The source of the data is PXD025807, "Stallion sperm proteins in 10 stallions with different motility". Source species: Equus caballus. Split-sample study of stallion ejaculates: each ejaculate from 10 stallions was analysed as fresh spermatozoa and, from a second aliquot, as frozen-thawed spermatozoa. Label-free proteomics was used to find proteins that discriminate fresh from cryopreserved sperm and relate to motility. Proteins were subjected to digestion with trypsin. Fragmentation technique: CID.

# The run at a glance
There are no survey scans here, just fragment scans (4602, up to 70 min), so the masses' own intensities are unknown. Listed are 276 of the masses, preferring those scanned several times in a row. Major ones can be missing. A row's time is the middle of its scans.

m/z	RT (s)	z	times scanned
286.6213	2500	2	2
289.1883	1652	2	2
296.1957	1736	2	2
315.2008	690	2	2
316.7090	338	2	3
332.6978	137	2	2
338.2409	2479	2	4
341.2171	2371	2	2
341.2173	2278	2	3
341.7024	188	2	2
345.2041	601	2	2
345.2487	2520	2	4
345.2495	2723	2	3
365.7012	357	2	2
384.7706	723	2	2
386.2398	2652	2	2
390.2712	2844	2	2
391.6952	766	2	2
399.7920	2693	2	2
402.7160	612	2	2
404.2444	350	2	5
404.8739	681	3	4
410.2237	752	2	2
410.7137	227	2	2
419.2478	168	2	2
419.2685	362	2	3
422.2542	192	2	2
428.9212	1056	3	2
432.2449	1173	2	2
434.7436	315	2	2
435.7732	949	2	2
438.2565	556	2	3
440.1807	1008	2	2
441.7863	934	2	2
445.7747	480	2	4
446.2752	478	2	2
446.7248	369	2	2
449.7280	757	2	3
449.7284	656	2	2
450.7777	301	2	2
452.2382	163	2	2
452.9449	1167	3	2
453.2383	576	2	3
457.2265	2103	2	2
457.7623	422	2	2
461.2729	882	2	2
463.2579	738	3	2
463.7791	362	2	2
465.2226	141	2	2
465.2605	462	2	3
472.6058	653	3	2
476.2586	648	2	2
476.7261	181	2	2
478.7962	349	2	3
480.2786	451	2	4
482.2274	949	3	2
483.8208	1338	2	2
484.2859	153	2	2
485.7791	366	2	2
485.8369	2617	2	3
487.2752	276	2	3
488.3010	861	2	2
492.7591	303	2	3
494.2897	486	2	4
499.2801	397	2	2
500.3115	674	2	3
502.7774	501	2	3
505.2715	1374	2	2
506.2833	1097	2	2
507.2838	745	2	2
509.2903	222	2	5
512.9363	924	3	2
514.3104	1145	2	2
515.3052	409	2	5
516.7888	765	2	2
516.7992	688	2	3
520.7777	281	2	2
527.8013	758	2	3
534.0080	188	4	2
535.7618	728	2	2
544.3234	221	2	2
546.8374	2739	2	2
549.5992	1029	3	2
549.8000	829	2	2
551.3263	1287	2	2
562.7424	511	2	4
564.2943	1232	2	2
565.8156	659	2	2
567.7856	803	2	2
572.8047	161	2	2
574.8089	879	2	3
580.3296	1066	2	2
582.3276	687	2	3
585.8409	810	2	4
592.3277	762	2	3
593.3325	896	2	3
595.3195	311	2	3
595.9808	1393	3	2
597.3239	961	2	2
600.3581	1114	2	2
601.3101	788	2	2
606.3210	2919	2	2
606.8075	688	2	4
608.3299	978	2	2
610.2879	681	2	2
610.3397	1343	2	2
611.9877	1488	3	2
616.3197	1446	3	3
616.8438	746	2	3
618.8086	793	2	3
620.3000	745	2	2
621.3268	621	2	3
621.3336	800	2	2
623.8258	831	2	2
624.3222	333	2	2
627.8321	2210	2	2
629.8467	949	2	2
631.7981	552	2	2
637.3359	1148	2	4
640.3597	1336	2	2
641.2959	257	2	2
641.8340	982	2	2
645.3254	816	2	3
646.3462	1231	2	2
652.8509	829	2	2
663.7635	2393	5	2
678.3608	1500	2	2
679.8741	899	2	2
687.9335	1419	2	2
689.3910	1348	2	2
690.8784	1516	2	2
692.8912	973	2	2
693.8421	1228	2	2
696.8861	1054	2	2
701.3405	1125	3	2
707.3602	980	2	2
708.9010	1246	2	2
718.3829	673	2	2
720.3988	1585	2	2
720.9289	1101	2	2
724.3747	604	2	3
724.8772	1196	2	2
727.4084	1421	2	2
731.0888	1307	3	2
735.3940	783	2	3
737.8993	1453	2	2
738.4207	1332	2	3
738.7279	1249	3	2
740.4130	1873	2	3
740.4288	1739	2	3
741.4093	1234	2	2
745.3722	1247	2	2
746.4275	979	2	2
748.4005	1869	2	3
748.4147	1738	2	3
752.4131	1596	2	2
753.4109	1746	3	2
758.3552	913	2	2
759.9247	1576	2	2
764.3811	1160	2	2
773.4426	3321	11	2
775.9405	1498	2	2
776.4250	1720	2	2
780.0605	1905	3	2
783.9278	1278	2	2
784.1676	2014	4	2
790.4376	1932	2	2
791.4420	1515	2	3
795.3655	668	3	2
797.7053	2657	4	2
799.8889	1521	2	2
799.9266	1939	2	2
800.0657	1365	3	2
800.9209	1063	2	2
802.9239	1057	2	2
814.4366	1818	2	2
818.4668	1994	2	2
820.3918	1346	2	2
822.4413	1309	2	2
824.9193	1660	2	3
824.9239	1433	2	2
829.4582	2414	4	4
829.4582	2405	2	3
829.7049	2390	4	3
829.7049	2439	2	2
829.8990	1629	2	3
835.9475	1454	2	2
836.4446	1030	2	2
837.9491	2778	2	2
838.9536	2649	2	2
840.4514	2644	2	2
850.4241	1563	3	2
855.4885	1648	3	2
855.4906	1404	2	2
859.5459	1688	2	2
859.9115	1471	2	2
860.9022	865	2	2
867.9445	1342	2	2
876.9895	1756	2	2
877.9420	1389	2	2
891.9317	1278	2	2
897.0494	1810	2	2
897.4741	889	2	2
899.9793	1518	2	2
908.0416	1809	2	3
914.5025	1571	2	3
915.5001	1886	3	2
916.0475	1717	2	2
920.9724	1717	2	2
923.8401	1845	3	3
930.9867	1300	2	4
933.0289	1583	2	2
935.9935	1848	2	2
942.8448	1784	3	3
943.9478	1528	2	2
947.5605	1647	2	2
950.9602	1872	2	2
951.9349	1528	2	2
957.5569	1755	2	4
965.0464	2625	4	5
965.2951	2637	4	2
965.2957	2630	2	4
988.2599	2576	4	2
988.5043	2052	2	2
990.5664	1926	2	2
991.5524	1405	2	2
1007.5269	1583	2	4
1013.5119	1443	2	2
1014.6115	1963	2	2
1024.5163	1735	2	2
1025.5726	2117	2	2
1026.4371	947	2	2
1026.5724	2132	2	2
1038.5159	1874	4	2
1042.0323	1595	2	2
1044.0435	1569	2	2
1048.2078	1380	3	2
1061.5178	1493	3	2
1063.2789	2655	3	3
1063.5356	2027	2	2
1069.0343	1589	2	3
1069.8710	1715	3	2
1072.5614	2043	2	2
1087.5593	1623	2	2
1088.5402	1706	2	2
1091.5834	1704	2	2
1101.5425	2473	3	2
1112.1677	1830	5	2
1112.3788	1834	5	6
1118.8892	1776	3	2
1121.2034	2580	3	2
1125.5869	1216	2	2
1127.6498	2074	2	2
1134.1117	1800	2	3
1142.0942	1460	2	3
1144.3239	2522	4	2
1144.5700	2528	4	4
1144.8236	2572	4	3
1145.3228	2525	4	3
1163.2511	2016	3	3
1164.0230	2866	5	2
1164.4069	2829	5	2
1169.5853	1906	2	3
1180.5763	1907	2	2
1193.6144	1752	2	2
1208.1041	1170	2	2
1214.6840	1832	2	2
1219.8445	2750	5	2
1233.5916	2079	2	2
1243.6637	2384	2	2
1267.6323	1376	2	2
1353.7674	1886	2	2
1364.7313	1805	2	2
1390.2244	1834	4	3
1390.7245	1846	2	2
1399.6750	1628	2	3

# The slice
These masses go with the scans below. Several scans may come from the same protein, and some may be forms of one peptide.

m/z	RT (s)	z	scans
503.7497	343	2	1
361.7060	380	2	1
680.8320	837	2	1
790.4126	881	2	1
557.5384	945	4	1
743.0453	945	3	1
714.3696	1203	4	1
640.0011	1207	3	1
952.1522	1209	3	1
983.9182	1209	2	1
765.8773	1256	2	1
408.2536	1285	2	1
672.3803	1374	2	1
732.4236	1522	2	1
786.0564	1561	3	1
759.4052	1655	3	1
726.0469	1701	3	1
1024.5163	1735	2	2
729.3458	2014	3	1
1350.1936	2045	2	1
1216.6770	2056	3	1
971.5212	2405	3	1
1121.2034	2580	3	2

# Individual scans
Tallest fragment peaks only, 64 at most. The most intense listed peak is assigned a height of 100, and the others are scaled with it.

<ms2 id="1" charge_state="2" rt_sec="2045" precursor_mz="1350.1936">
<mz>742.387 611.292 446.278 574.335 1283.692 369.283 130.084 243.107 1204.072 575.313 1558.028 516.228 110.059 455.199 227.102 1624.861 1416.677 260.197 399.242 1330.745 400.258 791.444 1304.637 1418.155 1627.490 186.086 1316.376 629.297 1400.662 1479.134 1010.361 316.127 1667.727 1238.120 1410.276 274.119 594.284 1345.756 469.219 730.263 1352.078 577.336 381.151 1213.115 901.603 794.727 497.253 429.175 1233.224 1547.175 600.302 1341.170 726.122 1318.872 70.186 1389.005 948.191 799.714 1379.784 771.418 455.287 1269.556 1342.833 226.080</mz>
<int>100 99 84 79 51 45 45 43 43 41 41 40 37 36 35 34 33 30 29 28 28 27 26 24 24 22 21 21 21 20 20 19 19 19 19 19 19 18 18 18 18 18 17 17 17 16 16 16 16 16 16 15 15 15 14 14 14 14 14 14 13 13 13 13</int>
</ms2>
Top hit: NQWSIIGEFNNLPQEELIQWIK
Confidence in the match: 0.90
Could also be: nothing close
Explained peaks: {"y2": 260.20, "y3": 446.28, "y4": 574.34, "y10": 1283.69, "y13": 1624.86, "b2": 243.11, "b4": 516.23, "b5": 629.30, "b6": 742.39, "b12": 1416.68, "y1-NH3": 130.08, "y11-NH3": 1379.78, "b2-NH3": 226.08, "b5-H2O": 611.29, "prec-H2O++": 1341.17}

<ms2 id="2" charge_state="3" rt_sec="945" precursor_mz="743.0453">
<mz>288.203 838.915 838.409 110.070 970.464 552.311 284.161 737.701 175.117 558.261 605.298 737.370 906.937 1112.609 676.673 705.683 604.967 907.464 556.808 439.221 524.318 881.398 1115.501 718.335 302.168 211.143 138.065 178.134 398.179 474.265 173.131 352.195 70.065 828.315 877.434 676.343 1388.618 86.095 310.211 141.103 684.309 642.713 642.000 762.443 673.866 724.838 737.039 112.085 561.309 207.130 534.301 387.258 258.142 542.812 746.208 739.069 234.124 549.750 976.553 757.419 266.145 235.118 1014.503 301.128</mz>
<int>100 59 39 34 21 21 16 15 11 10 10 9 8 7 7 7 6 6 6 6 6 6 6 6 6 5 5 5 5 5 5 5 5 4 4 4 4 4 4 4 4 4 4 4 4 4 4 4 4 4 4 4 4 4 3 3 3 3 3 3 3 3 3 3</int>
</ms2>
Top hit: LSTLHPIVNHPHYEDADLR
Confidence in the match: 0.99
Could also be: nothing close
Explained peaks: {"y1": 175.12, "y2": 288.20, "y4": 474.27, "y6": 718.34, "y7": 881.40, "y9": 1115.50, "y9++": 558.26, "y14++": 838.41, "y15++": 906.94, "y17+++": 676.34, "b3": 302.17, "b5": 552.31, "b7": 762.44, "b10": 1112.61, "b10++": 556.81, "b12++": 673.87, "b15++": 877.43, "b17++": 970.46, "y9-NH3++": 549.75, "y12-NH3++": 724.84, "b3-H2O": 284.16, "b5-H2O": 534.30, "a2": 173.13, "a5": 524.32, "prec-H2O+++": 737.04, "prec-NH3+++": 737.37, "int PI": 211.14, "int HP": 235.12, "int HY": 301.13, "int PIV": 310.21, "int TLH": 352.20, "int PHY": 398.18, "int PIVNH": 561.31, "imm. P": 70.07, "imm. L/I": 86.10, "imm. H": 110.07, "imm. R-NH3": 112.09, "y17+++ 13C": 676.67, "prec-NH3+++ 13C": 737.70, "y14++ 13C": 838.92}

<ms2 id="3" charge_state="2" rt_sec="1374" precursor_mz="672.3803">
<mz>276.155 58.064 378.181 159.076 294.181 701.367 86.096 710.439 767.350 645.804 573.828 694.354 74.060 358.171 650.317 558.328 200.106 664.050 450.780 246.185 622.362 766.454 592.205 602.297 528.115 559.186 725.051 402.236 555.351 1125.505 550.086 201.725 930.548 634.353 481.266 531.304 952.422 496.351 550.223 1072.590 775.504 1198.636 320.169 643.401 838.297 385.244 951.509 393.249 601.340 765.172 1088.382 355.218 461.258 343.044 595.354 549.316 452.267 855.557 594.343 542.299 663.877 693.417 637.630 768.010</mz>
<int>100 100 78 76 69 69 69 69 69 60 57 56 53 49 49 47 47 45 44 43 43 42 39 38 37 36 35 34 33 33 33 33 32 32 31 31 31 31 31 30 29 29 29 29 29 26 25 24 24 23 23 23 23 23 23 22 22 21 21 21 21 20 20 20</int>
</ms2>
Top hit: TGAQMLVHIVFK
Confidence in the match: 0.99
Could also be: nothing close
Explained peaks: {"y2": 294.18, "y3": 393.25, "y5": 643.40, "b2": 159.08, "b4": 358.17, "b6": 602.30, "b7": 701.37, "b9": 951.51, "y9-NH3++": 549.32, "a1": 74.06, "imm. L/I": 86.10}

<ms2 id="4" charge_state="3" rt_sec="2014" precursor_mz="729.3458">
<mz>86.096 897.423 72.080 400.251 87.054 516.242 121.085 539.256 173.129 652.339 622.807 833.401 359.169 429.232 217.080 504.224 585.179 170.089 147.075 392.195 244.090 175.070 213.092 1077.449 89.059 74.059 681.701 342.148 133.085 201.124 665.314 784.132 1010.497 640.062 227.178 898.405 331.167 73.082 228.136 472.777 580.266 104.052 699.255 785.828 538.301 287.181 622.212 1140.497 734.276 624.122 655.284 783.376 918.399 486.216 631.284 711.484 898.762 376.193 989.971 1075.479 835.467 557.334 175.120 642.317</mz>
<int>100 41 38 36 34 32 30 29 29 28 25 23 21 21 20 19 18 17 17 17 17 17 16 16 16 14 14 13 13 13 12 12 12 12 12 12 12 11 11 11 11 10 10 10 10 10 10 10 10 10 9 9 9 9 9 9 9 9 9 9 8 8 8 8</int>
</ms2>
Top hit: SSSEIDDIETVINMLYNSR
Confidence in the match: 0.99
Could also be: nothing close
Explained peaks: {"y1": 175.12, "y3": 376.19, "y4": 539.26, "y5": 652.34, "y6": 783.38, "y6++": 392.20, "y7": 897.42, "y8": 1010.50, "y16+++": 642.32, "b2": 175.07, "b5": 504.22, "b7": 734.28, "b10": 1077.45, "y3-NH3": 359.17, "y14-NH3++": 833.40, "b3-H2O": 244.09, "b5-H2O": 486.22, "a2": 147.08, "int TV-CO": 173.13, "int TV": 201.12, "int SE": 217.08, "int IN": 228.14, "imm. V": 72.08, "imm. T": 74.06, "imm. L/I": 86.10, "imm. N": 87.05, "imm. M": 104.05}

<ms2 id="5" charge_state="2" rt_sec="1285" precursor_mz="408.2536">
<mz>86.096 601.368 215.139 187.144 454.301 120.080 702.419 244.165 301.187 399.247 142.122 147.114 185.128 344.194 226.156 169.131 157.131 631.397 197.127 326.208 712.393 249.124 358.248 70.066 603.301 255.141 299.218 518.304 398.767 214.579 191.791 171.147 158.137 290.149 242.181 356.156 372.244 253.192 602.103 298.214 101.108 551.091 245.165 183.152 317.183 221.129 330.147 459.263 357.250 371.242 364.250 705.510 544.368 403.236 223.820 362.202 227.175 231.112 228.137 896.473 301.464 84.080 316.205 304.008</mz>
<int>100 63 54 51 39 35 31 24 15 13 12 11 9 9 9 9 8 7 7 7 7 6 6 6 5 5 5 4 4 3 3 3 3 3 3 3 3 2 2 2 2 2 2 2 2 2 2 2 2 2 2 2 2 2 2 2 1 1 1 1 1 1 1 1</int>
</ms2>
Top hit: LTFPLPK
Confidence in the match: 0.99
Could also be: nothing close
Explained peaks: {"y1": 147.11, "y2": 244.17, "y3": 357.25, "y4": 454.30, "y5": 601.37, "y5++": 301.19, "y6": 702.42, "b2": 215.14, "b3": 362.20, "b4": 459.26, "y2-H2O": 226.16, "b2-H2O": 197.13, "b3-H2O": 344.19, "a2": 187.14, "prec-H2O++": 399.25, "int TF-CO": 221.13, "int TF-H2O": 231.11, "int TF": 249.12, "imm. P": 70.07, "imm. K-NH3": 84.08, "imm. L/I": 86.10, "imm. K": 101.11, "imm. F": 120.08}
Looks chimeric with: ALLFVPR, 2+, precursor 408.26. Ions: b2 185.13, b3 298.21, y3 371.24, y4 518.30, y5 631.40

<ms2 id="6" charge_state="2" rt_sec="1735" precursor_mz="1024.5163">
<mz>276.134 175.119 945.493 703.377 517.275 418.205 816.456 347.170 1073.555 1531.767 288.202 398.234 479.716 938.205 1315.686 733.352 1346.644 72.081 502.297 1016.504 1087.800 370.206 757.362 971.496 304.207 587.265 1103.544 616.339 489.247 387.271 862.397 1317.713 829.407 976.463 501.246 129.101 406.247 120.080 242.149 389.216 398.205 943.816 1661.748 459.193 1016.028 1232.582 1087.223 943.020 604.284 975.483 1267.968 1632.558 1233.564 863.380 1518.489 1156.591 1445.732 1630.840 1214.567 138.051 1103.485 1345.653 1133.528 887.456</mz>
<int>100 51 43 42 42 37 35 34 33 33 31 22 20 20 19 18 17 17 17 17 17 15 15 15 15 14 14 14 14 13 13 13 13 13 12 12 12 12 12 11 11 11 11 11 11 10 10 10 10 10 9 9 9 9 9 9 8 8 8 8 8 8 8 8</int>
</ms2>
Top hit: FQAAVSEELQELSNDVLR
Confidence in the match: 0.99
Could also be: nothing close
Explained peaks: {"y1": 175.12, "y2": 288.20, "y3": 387.27, "y4": 502.30, "y5": 616.34, "y6": 703.38, "y7": 816.46, "y8": 945.49, "y9": 1073.56, "y11": 1315.69, "y13": 1531.77, "y14": 1630.84, "b2": 276.13, "b3": 347.17, "b4": 418.21, "b5": 517.28, "b7": 733.35, "b8": 862.40, "b9": 975.48, "b10": 1103.54, "b11": 1232.58, "b12": 1345.65, "b15": 1661.75, "b11-H2O": 1214.57, "int LQ": 242.15, "int QAAV": 370.21, "imm. V": 72.08, "imm. F": 120.08}

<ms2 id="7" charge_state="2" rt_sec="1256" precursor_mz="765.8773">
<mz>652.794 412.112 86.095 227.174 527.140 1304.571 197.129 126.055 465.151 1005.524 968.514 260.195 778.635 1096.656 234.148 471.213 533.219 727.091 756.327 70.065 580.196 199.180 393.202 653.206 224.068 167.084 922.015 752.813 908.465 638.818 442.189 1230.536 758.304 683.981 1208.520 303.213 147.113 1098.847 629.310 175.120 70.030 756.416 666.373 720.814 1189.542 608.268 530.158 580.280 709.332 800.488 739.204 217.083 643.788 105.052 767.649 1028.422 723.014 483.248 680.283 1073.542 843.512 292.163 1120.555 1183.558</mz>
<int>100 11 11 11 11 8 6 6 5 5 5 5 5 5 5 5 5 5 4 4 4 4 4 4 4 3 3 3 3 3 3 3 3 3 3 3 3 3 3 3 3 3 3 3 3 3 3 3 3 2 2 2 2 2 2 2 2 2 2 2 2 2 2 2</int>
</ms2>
Top hit: ILPPNAMWMENSK
Confidence in the match: 0.98
Could also be: nothing close
Explained peaks: {"y1": 147.11, "y2": 234.15, "y5": 608.27, "y11": 1304.57, "y11++": 652.79, "y12++": 709.33, "b2": 227.17, "b10": 1183.56, "y11-H2O++": 643.79, "a2": 199.18, "imm. P": 70.07, "imm. L/I": 86.10}

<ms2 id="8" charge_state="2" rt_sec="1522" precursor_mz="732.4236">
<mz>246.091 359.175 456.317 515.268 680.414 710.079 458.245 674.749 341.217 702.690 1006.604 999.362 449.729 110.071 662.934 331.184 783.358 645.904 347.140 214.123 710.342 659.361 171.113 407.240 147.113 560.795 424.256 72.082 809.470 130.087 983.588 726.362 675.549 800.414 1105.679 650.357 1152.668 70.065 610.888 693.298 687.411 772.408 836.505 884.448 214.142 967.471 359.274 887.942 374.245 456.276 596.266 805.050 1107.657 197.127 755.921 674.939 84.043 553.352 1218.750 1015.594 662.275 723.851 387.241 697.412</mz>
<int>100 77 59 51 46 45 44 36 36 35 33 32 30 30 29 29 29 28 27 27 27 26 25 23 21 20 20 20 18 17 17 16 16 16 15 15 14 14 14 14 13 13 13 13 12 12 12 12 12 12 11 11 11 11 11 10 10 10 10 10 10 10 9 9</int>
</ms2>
Top hit: (carb)-MALVGLGVSHPVLK
Confidence in the match: 0.90
Could also be: nothing close
Explained peaks: {"y1": 147.11, "y4": 456.32, "y6": 680.41, "y8": 836.51, "y10": 1006.60, "y11": 1105.68, "y12": 1218.75, "b2": 246.09, "b3": 359.18, "b4": 458.25, "b5": 515.27, "b13++": 659.36, "y1-NH3": 130.09, "b13-H2O++": 650.36, "a3": 331.18, "int GL": 171.11, "int PV": 197.13, "int ALVG": 341.22, "imm. P": 70.07, "imm. V": 72.08, "imm. H": 110.07}

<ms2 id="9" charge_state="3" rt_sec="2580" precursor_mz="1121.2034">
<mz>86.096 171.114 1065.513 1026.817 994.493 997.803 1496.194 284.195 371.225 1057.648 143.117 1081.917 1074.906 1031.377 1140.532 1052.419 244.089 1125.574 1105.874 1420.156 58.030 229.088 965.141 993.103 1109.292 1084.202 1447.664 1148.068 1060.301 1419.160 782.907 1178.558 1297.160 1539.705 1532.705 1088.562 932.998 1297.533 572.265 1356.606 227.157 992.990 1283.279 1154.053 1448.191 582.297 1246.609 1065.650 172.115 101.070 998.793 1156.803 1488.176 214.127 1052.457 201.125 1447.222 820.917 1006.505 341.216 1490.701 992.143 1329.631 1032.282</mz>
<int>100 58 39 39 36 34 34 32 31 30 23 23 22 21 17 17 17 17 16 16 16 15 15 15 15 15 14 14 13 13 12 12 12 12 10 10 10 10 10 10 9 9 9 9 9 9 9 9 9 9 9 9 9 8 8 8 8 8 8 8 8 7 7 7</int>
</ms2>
Top hit: none found

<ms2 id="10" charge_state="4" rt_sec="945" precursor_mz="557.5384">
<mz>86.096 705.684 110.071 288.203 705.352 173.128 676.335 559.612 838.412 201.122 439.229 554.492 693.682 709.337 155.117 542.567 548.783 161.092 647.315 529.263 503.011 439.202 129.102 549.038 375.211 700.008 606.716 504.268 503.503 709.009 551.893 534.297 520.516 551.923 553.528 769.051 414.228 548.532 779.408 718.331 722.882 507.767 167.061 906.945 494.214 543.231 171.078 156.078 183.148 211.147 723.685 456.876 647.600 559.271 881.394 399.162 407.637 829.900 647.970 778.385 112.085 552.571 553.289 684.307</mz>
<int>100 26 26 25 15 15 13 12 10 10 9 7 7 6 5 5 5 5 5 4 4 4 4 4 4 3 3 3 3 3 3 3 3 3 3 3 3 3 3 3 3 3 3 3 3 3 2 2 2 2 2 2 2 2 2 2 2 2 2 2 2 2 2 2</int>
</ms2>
The same neutral mass as scan 2, in a different charge state and at about the same time. Shared peaks include that scan's y2, y6, y7, y14++, y15++ and y17+++.
Top hit: LSTLHPIVNHPHYEDADLR
Confidence in the match: 0.90
Could also be: nothing close
Explained peaks: {"y2": 288.20, "y6": 718.33, "y7": 881.39, "y14++": 838.41, "y14+++": 559.27, "y15++": 906.95, "y17+++": 676.34, "y18+++": 705.35, "y18++++": 529.26, "b2": 201.12, "b17+++": 647.32, "y14-NH3++": 829.90, "b5-H2O": 534.30, "a2": 173.13, "prec-NH3++++": 553.29, "int STLH": 439.23, "imm. L/I": 86.10, "imm. H": 110.07, "y18+++ 13C": 705.68}

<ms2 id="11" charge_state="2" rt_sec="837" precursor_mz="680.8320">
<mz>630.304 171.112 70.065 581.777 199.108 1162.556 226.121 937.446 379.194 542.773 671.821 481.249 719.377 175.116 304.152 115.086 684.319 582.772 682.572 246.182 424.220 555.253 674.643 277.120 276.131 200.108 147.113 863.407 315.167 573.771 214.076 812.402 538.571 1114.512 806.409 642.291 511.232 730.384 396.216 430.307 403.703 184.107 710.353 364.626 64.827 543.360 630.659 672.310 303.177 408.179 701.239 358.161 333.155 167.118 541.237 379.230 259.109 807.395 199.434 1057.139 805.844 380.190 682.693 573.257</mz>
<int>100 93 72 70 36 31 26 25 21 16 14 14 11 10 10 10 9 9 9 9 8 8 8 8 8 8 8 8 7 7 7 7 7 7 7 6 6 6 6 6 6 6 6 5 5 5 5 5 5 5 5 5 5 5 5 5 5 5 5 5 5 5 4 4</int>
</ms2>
Top hit: TPPQMSPAATMTK
Confidence in the match: 0.99
Could also be: nothing close
Explained peaks: {"y1": 147.11, "y3": 379.19, "y7": 719.38, "y8": 806.41, "y8++": 403.70, "y9": 937.45, "y11": 1162.56, "y11++": 581.78, "y12++": 630.30, "b2": 199.11, "b4": 424.22, "b5": 555.25, "b6": 642.29, "b9-H2O": 863.41, "a2": 171.11, "prec-H2O++": 671.82, "prec-NH3++": 672.31, "imm. P": 70.07}

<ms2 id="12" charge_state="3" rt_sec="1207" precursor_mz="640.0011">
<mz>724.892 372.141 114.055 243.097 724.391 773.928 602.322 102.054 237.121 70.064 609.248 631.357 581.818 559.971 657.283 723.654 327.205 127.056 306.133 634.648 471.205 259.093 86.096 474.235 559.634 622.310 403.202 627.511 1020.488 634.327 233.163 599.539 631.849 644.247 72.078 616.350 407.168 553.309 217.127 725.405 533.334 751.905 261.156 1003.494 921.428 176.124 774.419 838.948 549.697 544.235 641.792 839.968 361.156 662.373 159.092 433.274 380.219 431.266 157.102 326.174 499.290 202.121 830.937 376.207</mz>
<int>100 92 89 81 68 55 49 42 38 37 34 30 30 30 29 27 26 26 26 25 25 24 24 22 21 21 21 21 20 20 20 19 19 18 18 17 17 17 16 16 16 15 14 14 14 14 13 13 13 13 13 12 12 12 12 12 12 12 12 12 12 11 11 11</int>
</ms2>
Top hit: (ac)-AEEVWVGTWRPHRPR
Confidence in the match: 0.99
Could also be: nothing close
Explained peaks: {"y5": 662.37, "y8++": 553.31, "y9++": 581.82, "y10++": 631.36, "y11++": 724.39, "y12++": 773.93, "b1": 114.06, "b2": 243.10, "b3": 372.14, "b4": 471.21, "b5": 657.28, "prec-NH3+++": 634.33, "int EEVW": 544.24, "imm. P": 70.06, "imm. V": 72.08, "imm. E": 102.05, "imm. W": 159.09, "y11++ 13C": 724.89}

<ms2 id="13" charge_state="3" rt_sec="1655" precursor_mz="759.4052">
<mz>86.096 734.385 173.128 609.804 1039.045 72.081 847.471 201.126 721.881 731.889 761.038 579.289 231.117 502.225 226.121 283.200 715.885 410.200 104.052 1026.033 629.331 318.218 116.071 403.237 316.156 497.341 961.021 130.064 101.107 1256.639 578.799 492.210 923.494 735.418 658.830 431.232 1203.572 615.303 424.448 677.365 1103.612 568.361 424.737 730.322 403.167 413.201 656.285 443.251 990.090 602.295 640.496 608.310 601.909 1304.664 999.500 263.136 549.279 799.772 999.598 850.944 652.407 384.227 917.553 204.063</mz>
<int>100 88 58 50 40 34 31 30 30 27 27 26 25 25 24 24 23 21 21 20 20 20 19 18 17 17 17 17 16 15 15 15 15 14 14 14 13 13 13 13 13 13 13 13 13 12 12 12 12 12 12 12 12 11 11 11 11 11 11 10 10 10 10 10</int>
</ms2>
Top hit: TVMVGDRLDTDILLGVTC(cam)GLK
Confidence in the match: 0.90
Could also be: nothing close
Explained peaks: {"y6": 677.37, "y7": 734.39, "y8": 847.47, "y17++": 923.49, "b2": 201.13, "b4": 431.23, "b11": 1203.57, "b11++": 602.30, "b12++": 658.83, "a2": 173.13, "a4": 403.24, "int MVGD": 403.17, "int TDIL": 443.25, "imm. V": 72.08, "imm. L/I": 86.10, "imm. K": 101.11, "imm. M": 104.05}

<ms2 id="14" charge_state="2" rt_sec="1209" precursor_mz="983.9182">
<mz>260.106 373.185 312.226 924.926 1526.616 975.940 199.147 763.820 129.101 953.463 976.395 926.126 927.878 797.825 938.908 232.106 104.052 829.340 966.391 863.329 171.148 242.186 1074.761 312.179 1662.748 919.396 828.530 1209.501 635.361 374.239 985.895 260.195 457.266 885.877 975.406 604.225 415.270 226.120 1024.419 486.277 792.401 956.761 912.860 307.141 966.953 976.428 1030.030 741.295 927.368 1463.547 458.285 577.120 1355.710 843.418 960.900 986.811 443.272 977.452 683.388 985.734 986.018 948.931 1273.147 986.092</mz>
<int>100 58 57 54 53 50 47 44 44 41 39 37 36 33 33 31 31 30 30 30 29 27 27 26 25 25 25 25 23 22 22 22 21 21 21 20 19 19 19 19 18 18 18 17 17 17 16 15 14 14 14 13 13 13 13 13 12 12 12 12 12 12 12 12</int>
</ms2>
Top hit: MQIIC(cam)C(cam)QNESFC(cam)NKI and a sodium ion in place of a proton (+21.982 Da), position not fixed by the fragments
Confidence in the match: 0.40
Could also be: nothing close
Explained peaks: {"y2": 260.20, "y3": 374.24, "y7": 919.40, "y11++": 741.30, "y12++": 797.83, "b2": 260.11, "b3": 373.19, "b4": 486.28, "y2-H2O": 242.19, "y11-H2O": 1463.55, "prec-NH3++": 975.41, "imm. M": 104.05}

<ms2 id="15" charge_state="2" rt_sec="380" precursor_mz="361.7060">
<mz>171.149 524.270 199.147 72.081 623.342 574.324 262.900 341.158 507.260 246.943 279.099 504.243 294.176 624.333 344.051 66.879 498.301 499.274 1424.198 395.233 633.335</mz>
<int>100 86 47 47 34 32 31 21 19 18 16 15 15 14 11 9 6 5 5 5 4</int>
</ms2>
Top hit: VVSTGIF
Confidence in the match: 0.75
Could also be: nothing close
Explained peaks: {"y5": 524.27, "y6": 623.34, "b2": 199.15, "a2": 171.15, "imm. V": 72.08}

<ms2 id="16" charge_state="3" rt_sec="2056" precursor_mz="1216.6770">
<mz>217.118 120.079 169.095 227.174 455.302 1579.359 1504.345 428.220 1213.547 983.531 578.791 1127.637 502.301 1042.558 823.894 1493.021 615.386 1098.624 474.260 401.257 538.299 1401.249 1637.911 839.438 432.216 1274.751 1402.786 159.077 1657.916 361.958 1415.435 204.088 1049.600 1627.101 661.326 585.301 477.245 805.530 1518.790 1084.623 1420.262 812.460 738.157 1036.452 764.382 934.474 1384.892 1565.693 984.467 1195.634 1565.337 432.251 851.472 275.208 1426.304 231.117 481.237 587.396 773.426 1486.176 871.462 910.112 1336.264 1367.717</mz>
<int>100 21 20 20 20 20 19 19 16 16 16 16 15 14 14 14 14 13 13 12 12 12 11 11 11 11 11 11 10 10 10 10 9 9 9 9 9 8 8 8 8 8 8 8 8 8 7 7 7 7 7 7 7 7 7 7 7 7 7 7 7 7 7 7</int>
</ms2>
Top hit: LLAFGIPLDNVGFKPLETAVVGQTLGQGPAGLVGTPT
Confidence in the match: 0.60
Could also be: nothing close
Explained peaks: {"y2": 217.12, "y5": 474.26, "y9": 812.46, "b2": 227.17, "b5": 502.30, "b6": 615.39, "y10-H2O": 851.47, "y32-NH3++": 1565.34, "b32-NH3++": 1579.36, "imm. F": 120.08}

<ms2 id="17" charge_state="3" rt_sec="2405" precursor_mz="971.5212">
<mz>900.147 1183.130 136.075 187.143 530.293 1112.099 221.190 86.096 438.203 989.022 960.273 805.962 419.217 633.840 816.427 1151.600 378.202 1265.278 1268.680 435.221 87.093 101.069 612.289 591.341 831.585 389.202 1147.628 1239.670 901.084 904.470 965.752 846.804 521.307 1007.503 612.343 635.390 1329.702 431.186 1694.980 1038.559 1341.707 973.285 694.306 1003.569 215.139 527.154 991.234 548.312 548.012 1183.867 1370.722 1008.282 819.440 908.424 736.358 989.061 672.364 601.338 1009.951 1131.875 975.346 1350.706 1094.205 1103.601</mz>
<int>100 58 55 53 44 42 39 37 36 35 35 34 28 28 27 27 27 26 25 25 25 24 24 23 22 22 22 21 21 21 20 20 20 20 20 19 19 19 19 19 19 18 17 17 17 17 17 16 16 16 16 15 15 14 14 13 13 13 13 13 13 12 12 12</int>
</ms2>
Top hit: TIYGIAAFVGILHWIHLVTLFENER
Confidence in the match: 0.90
Could also be: nothing close
Explained peaks: {"y5": 694.31, "y7": 908.42, "y8": 1007.50, "y11": 1370.72, "y16++": 989.02, "y17++": 1038.56, "y18++": 1112.10, "y19++": 1147.63, "y20++": 1183.13, "y21++": 1239.67, "y23+++": 900.15, "b2": 215.14, "b3": 378.20, "b4": 435.22, "b5": 548.31, "y18-NH3++": 1103.60, "b5-H2O": 530.29, "b6-H2O": 601.34, "b7-H2O": 672.36, "b8-H2O": 819.44, "a2": 187.14, "imm. L/I": 86.10, "imm. Y": 136.08}

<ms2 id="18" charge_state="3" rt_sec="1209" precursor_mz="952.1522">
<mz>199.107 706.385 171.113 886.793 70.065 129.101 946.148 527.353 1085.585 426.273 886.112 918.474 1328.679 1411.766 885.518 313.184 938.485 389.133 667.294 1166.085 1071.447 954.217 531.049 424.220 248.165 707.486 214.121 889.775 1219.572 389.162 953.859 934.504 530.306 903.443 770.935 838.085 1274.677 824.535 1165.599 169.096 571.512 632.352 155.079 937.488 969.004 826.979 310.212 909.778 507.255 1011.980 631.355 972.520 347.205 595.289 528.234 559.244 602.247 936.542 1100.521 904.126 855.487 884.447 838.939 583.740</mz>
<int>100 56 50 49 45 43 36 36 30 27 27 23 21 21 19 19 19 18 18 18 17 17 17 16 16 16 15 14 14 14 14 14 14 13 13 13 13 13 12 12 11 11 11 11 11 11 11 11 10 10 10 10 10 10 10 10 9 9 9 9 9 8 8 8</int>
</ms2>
Top hit: TPPQTC(cam)PMASMIKPPTQTRPAAMITK
Confidence in the match: 0.90
Could also be: nothing close
Explained peaks: {"y2": 248.17, "y13": 1411.77, "y13++": 706.39, "y15++": 826.98, "y20++": 1085.59, "y21++": 1165.60, "y24++": 1328.68, "y25+++": 918.47, "b2": 199.11, "b4": 424.22, "b10": 1071.45, "y1-H2O": 129.10, "b5-H2O": 507.26, "b6-H2O": 667.29, "a2": 171.11, "prec-H2O+++": 946.15, "int C(cam)PM": 389.13, "imm. P": 70.07}

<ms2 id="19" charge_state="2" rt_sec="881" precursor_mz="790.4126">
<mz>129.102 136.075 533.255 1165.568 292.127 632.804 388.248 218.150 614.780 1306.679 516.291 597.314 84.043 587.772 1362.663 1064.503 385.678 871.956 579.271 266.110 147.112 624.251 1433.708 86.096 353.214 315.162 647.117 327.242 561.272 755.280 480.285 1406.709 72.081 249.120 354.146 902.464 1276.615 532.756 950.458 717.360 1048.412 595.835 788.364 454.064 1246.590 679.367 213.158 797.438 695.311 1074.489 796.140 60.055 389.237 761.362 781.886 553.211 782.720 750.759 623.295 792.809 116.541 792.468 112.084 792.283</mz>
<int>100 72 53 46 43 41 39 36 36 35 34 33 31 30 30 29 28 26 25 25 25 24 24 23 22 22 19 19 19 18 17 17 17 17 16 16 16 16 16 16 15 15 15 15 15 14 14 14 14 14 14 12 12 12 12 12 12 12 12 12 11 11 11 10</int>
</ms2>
Top hit: RGSNATNSLYQAVAK
Confidence in the match: 0.90
Could also be: nothing close
Explained peaks: {"y1": 147.11, "y2": 218.15, "y4": 388.25, "y6": 679.37, "y7": 792.47, "b8": 788.36, "b10": 1064.50, "b10++": 532.76, "b13": 1362.66, "b14": 1433.71, "b14++": 717.36, "y1-H2O": 129.10, "y14-NH3": 1406.71, "b8-H2O++": 385.68, "b11-H2O++": 587.77, "b12-NH3": 1246.59, "b12-H2O++": 623.30, "prec-NH3++": 781.89, "int NSL": 315.16, "imm. V": 72.08, "imm. Q-NH3": 84.04, "imm. L/I": 86.10, "imm. Y": 136.08}

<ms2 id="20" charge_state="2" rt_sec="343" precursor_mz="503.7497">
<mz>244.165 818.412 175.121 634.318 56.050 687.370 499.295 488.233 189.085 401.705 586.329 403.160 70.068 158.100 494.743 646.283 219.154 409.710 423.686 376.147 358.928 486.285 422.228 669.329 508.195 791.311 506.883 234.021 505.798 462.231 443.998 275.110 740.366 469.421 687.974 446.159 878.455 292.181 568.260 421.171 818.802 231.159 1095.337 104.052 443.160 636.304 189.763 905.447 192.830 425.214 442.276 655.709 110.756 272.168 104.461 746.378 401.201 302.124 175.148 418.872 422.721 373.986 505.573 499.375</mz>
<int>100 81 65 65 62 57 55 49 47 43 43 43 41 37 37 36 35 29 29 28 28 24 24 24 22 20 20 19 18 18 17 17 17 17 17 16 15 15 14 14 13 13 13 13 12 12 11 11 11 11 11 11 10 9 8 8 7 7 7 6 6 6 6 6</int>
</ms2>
Top hit: TSMTSGVAPR
Confidence in the match: 0.99
Could also be: nothing close
Explained peaks: {"y1": 175.12, "y2": 272.17, "y4": 442.28, "y5": 499.30, "y6": 586.33, "y7": 687.37, "y8": 818.41, "y8++": 409.71, "y9": 905.45, "b2": 189.09, "b4": 421.17, "b5": 508.20, "y8-NH3++": 401.20, "b4-H2O": 403.16, "b7-H2O": 646.28, "prec-H2O++": 494.74, "imm. M": 104.05}

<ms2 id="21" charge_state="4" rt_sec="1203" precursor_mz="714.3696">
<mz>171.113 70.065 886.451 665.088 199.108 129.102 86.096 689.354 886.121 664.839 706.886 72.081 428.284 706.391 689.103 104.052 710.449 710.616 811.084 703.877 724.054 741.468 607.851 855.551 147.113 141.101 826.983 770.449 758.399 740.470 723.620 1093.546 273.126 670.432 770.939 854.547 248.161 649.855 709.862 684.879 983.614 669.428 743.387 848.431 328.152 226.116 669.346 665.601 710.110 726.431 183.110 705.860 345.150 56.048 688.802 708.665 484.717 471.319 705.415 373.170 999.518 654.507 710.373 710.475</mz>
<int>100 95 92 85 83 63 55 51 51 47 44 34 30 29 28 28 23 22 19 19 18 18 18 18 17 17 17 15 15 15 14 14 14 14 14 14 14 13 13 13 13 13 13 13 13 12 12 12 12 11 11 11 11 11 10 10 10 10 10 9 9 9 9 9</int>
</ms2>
The same neutral mass as scan 18, in a different charge state and at about the same time. Shared peaks include scan 18's b2, y2, y13++ and y15++.
Top hit: TPPQTC(cam)PMASMIKPPTQTRPAAMITK
Confidence in the match: 0.90
Could also be: nothing close
Explained peaks: {"y1": 147.11, "y2": 248.16, "y13++": 706.39, "y15++": 826.98, "y20+++": 724.05, "y22+++": 811.08, "y24+++": 886.12, "y24++++": 664.84, "y25++++": 689.10, "b2": 199.11, "y1-H2O": 129.10, "a2": 171.11, "prec-H2O++++": 709.86, "prec-NH3++++": 710.11, "imm. P": 70.07, "imm. L/I": 86.10, "imm. M": 104.05, "y24++++ 13C": 665.09, "y25++++ 13C": 689.35, "y13++ 13C": 706.89, "y24+++ 13C": 886.45}
Looks chimeric with: GDVTAQIALQPALK, 2+, precursor 712.91. Ions: b4 373.17, y4 428.28, y6 669.43, y7 740.47

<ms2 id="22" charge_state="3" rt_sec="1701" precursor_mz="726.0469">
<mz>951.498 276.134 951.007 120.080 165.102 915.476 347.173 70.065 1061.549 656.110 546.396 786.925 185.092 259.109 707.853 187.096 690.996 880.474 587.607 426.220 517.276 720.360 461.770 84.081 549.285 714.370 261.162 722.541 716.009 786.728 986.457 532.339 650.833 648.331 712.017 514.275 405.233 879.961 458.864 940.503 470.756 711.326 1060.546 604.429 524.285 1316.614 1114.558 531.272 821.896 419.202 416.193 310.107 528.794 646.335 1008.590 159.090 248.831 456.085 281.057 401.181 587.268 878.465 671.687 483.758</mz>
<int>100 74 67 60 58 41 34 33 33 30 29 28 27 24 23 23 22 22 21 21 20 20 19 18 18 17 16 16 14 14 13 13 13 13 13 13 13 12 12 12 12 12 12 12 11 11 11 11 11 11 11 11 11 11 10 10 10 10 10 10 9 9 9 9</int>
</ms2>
Against scan 6, this peptide measures about 128.10 Da heavier. Recurring here: that scan's b2, b3 and b5.
Top hit: FQAAVSEELQELSNDVLRK
Confidence in the match: 0.90
Could also be: nothing close
Explained peaks: {"y13++": 786.93, "y15++": 879.96, "y16++": 915.48, "y17++": 951.01, "b2": 276.13, "b3": 347.17, "b5": 517.28, "y9-NH3++": 528.79, "b2-NH3": 259.11, "b4-NH3": 401.18, "prec-NH3+++": 720.36, "imm. K-NH3": 84.08, "imm. F": 120.08}

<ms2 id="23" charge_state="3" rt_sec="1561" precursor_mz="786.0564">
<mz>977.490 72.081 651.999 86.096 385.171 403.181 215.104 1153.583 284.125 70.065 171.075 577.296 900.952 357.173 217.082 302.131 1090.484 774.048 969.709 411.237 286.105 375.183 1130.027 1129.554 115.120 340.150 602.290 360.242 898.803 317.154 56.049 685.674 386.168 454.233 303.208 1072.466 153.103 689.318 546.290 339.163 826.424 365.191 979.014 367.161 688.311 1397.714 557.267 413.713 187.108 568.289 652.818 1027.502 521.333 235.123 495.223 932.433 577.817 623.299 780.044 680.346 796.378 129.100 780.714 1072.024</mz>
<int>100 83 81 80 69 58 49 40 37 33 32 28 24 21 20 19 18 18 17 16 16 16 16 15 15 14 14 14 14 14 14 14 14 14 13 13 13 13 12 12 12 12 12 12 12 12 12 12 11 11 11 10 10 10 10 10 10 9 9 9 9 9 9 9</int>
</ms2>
Top hit: VDSTPGPAAYMLPMVMGPHTVGK
Confidence in the match: 0.90
Could also be: nothing close
Explained peaks: {"y3": 303.21, "y8": 826.42, "y8++": 413.71, "y11": 1153.58, "y11++": 577.30, "y13": 1397.71, "y19++": 977.49, "y20+++": 685.67, "b2": 215.10, "b3": 302.13, "b4": 403.18, "b6": 557.27, "b9": 796.38, "b11": 1090.48, "y1-H2O": 129.10, "y11-H2O++": 568.29, "b3-H2O": 284.13, "b4-H2O": 385.17, "b11-H2O": 1072.47, "a2": 187.11, "prec-H2O+++": 780.04, "imm. P": 70.07, "imm. V": 72.08, "imm. L/I": 86.10}

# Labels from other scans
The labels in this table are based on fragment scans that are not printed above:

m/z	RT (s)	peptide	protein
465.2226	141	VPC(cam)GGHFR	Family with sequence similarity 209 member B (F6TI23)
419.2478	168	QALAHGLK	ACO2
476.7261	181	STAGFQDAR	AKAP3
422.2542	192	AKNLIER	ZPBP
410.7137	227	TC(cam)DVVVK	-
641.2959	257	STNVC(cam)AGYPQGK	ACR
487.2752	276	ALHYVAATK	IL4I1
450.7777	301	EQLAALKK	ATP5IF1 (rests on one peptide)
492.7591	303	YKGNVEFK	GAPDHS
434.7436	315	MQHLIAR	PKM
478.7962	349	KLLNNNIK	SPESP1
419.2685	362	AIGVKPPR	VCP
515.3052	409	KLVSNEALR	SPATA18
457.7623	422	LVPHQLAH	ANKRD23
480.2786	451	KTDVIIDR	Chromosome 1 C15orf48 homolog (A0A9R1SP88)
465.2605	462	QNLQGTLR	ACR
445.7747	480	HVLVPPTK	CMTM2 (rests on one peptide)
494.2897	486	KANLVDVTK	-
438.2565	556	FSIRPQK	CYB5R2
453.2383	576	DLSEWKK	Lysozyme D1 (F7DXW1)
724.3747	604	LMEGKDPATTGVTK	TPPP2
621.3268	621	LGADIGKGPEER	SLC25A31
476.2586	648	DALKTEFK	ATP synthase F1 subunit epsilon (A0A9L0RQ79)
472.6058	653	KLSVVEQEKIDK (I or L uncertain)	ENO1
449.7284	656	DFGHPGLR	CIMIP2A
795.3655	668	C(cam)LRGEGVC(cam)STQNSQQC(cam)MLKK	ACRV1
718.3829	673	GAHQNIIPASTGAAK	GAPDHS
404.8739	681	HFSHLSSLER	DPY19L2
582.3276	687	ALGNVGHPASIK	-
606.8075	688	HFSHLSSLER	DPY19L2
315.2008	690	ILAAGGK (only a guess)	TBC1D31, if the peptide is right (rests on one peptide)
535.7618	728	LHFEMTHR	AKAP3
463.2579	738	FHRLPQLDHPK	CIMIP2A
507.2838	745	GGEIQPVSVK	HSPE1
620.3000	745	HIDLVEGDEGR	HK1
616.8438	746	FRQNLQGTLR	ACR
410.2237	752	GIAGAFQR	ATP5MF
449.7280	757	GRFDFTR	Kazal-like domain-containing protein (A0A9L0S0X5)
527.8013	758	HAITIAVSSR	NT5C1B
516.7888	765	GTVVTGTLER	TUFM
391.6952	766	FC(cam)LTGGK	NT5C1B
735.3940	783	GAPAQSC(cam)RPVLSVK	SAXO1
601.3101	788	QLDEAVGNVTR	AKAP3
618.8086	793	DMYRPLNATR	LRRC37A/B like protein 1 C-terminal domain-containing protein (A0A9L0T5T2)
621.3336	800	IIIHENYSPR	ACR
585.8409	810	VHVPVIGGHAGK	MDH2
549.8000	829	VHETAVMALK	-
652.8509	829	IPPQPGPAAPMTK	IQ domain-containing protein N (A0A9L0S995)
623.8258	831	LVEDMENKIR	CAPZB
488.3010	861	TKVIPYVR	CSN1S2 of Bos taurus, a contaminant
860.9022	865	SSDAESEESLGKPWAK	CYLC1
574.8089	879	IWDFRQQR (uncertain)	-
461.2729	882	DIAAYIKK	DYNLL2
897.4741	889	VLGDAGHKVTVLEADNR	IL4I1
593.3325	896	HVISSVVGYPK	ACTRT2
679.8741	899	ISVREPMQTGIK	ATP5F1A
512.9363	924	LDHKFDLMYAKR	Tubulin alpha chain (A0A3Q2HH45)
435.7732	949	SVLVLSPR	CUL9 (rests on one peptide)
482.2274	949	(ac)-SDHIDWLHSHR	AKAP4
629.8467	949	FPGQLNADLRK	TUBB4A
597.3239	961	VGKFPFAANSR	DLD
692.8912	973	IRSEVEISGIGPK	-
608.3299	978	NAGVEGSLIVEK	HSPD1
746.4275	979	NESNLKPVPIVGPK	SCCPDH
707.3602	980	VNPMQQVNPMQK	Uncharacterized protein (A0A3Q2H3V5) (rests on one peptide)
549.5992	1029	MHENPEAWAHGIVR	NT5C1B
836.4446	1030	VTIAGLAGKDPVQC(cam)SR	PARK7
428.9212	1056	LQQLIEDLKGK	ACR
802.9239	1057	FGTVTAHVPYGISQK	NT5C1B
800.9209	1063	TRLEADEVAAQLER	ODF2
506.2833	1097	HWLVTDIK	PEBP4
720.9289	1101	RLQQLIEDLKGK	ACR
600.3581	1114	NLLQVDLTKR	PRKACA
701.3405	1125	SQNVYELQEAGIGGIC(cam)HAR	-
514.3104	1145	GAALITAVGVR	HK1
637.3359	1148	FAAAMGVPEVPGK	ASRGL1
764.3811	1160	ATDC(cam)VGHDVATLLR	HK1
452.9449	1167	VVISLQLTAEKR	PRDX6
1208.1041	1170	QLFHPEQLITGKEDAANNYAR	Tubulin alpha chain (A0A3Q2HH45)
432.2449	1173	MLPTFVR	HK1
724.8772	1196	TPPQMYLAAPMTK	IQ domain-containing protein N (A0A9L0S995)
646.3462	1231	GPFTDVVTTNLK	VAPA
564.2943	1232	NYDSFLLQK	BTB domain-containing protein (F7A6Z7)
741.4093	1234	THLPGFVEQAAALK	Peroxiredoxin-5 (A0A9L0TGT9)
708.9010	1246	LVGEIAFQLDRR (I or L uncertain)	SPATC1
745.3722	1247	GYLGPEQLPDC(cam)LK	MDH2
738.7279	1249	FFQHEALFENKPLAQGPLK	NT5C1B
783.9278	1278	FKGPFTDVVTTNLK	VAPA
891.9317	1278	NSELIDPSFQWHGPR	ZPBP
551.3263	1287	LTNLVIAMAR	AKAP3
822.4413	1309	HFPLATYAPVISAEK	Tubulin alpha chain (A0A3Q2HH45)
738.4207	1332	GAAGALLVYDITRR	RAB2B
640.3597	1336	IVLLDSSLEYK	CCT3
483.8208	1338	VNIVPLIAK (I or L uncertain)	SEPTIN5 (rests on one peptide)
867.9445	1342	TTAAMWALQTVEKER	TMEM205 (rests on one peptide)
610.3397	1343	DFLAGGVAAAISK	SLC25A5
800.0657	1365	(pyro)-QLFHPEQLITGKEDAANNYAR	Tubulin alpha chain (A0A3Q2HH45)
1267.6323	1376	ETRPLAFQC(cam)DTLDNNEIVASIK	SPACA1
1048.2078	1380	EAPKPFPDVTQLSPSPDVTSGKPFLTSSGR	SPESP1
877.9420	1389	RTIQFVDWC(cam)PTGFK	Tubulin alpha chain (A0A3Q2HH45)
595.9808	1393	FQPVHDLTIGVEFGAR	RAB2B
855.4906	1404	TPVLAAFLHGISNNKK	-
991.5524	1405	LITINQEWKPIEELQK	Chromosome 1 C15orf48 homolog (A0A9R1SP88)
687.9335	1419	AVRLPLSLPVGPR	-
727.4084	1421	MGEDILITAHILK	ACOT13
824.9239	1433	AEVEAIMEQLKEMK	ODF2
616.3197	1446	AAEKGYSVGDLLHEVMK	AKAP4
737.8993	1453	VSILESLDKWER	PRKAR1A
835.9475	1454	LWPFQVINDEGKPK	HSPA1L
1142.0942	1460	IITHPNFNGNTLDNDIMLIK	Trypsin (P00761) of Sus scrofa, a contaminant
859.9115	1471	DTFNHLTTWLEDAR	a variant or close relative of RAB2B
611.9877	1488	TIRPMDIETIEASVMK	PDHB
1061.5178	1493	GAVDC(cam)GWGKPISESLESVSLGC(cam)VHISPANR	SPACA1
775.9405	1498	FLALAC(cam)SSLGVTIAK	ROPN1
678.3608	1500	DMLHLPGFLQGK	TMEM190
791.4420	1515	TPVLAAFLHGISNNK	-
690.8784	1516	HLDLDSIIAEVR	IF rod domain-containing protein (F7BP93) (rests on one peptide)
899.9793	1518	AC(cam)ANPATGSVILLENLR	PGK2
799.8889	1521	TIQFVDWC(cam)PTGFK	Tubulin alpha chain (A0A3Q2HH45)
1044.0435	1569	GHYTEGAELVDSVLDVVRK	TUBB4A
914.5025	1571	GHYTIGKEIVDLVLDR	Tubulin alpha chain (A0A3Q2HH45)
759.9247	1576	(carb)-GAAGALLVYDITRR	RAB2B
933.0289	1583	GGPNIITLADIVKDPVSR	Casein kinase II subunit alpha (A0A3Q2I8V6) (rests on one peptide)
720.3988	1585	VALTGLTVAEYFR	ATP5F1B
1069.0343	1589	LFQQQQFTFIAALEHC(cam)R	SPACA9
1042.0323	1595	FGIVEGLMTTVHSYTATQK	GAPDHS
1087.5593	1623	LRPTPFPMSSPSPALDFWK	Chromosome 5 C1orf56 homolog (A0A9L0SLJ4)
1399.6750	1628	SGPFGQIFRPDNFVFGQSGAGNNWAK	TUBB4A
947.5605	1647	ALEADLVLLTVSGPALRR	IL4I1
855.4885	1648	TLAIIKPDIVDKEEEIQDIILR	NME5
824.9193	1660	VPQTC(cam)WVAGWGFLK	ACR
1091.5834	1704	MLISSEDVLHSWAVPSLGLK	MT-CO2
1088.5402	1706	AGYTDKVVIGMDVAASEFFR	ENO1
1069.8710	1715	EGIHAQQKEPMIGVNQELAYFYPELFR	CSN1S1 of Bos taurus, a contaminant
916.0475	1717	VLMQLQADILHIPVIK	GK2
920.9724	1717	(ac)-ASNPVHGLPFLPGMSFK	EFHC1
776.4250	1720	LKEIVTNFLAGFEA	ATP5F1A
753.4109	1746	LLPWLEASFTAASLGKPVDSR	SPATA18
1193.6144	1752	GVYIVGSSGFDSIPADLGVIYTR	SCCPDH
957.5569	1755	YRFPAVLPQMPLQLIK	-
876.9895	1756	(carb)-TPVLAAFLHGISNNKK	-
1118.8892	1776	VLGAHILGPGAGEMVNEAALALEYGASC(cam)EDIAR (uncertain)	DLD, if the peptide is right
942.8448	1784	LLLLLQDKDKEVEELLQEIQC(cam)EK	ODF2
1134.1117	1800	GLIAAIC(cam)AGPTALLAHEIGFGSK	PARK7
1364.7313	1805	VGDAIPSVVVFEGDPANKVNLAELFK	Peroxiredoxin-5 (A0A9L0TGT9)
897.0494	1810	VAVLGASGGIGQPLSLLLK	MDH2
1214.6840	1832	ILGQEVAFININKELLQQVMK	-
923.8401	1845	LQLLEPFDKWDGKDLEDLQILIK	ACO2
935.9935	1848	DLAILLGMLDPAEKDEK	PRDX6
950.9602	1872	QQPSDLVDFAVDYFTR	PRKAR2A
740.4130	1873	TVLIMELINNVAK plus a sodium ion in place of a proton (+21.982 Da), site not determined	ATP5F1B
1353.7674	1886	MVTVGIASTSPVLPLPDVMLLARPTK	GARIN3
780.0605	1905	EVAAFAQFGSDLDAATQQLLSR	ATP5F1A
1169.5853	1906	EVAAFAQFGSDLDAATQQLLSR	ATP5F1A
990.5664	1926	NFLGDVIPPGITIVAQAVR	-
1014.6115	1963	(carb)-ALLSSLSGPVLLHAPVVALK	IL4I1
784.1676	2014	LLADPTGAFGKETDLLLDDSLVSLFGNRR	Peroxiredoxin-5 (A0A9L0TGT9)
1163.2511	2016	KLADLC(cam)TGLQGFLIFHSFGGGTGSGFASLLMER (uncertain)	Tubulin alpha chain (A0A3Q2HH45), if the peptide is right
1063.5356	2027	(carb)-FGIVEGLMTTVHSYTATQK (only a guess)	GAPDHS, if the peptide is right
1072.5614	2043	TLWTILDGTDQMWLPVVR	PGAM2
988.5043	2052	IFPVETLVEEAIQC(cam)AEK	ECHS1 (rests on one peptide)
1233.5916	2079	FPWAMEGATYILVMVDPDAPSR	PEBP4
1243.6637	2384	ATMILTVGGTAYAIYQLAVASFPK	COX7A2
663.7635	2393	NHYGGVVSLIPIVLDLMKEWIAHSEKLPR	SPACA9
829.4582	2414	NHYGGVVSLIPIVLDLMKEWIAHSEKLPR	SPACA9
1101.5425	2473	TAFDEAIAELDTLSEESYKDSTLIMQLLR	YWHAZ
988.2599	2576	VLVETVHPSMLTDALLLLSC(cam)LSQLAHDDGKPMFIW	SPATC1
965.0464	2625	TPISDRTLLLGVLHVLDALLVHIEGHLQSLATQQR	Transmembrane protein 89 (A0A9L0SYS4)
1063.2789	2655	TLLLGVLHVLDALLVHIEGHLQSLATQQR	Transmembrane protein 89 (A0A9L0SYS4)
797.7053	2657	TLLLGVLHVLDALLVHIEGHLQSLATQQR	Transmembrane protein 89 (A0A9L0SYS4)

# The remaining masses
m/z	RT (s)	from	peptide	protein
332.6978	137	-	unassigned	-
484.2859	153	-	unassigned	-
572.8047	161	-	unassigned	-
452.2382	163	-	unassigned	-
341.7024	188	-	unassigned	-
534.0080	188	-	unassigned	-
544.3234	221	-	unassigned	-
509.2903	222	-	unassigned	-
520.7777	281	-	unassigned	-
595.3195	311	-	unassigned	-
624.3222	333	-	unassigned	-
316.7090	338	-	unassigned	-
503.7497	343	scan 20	TSMTSGVAPR	IQ domain-containing protein N (A0A9L0S995)
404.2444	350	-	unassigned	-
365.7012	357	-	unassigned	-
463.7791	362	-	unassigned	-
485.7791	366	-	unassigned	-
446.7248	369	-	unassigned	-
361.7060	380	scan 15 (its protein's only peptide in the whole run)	VVSTGIF (uncertain)	KRAB domain-containing protein (A0A9L0RLN6), if the peptide is right (rests on one peptide)
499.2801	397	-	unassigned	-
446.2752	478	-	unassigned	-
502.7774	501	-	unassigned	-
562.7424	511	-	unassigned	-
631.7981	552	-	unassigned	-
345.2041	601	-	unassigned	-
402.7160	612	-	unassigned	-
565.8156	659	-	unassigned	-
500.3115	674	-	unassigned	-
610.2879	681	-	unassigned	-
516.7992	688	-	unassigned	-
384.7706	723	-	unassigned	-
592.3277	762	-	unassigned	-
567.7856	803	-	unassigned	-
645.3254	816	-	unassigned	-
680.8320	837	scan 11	TPPQMSPAATMTK	IQ domain-containing protein N (A0A9L0S995)
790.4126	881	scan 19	RGSNATNSLYQAVAK	Cytochrome b-c1 complex subunit 2, mitochondrial (K9K4B9)
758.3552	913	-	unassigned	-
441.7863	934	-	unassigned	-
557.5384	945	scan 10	LSTLHPIVNHPHYEDADLR	DPY19L2
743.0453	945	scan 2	LSTLHPIVNHPHYEDADLR	DPY19L2
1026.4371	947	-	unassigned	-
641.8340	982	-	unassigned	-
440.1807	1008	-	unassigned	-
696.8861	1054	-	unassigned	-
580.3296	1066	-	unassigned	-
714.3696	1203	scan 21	TPPQTC(cam)PMASMIKPPTQTRPAAMITK	IQ domain-containing protein N (A0A9L0S995)
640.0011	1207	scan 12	(ac)-AEEVWVGTWRPHRPR	CIMAP1A
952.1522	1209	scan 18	TPPQTC(cam)PMASMIKPPTQTRPAAMITK	IQ domain-containing protein N (A0A9L0S995)
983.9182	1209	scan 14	MQIIC(cam)C(cam)QNESFC(cam)NKI, carrying a sodium ion in place of a proton (+21.982 Da) at an undetermined site (only a guess)	ACRV1, if the peptide is right
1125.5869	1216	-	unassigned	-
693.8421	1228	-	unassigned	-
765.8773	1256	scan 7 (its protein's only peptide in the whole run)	ILPPNAMWMENSK	ACOT9 (rests on one peptide)
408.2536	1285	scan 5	LTFPLPK	CCDC136
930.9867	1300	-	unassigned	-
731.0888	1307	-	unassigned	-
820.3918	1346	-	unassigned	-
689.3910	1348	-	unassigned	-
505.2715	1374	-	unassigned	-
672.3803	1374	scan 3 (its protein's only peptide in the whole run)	TGAQMLVHIVFK	IQCA1L (rests on one peptide)
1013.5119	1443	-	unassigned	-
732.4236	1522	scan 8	(carb)-MALVGLGVSHPVLK	Cytochrome b-c1 complex subunit 2, mitochondrial (K9K4B9)
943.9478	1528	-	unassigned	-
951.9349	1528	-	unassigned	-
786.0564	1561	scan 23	VDSTPGPAAYMLPMVMGPHTVGK	CIMAP1A
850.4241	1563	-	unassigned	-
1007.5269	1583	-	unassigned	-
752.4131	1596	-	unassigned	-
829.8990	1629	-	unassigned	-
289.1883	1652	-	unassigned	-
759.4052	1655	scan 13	TVMVGDRLDTDILLGVTC(cam)GLK	PGP
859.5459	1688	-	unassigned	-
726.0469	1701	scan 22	FQAAVSEELQELSNDVLRK	F-actin-capping protein subunit alpha (A0A3Q2HB92)
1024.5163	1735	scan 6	FQAAVSEELQELSNDVLR	F-actin-capping protein subunit alpha (A0A3Q2HB92)
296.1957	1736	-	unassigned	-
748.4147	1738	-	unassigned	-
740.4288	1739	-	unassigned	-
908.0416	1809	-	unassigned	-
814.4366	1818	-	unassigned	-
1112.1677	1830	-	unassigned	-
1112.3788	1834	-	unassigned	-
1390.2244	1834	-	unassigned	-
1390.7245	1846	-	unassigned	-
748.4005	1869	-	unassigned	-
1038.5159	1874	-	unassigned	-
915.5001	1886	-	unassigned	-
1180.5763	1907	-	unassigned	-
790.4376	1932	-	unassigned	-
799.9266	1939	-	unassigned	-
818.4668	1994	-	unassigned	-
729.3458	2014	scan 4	SSSEIDDIETVINMLYNSR	SPESP1
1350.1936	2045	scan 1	NQWSIIGEFNNLPQEELIQWIK	DPY19L2
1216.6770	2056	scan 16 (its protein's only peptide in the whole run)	LLAFGIPLDNVGFKPLETAVVGQTLGQGPAGLVGTPT (uncertain)	GAS8, if the peptide is right (rests on one peptide)
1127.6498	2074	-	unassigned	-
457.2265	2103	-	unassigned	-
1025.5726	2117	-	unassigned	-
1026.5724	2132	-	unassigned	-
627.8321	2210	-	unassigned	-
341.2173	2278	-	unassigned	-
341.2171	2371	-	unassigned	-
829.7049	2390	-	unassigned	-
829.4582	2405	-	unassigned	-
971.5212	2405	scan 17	TIYGIAAFVGILHWIHLVTLFENER	DPY19L2
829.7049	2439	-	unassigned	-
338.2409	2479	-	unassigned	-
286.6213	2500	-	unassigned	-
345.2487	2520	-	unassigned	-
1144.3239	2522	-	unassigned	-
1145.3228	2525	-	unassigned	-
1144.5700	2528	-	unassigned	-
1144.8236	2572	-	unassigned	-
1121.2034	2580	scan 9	unassigned	-
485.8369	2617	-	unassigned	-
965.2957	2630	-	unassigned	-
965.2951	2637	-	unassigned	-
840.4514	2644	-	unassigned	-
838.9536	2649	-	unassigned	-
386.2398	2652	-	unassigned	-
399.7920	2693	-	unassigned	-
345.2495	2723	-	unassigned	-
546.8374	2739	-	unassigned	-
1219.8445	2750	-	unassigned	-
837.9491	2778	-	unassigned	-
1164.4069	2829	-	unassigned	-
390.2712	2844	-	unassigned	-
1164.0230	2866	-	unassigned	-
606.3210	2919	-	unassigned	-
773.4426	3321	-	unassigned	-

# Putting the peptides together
- Scans 1, 2, 10 and 17: 3 peptides of Dpy-19 like 2 (DPY19L2, A0A3Q2GVU4). These scans cover residues 122-146, 621-642 and 663-681 of its 774 residues.
- Scans 6 and 22: 2 peptides of F-actin-capping protein subunit alpha (LOC111773936, A0A3Q2HB92). These scans cover residues 235-253 of its 298 residues.
- Scans 8 and 19: 2 peptides of Cytochrome b-c1 complex subunit 2, mitochondrial (K9K4B9). These scans cover residues 218-231 and 301-315 of its 453 residues.
- Scans 11, 18, 20 and 21: 3 peptides of IQ domain-containing protein N (A0A9L0S995). These scans cover residues 436-448, 568-593 and 1853-1862 of its 3469 residues.
- Scans 12 and 23: 2 peptides of Ciliary microtubule associated protein 1A (CIMAP1A, F7E390). These scans cover residues 2-16 and 133-155 of its 258 residues.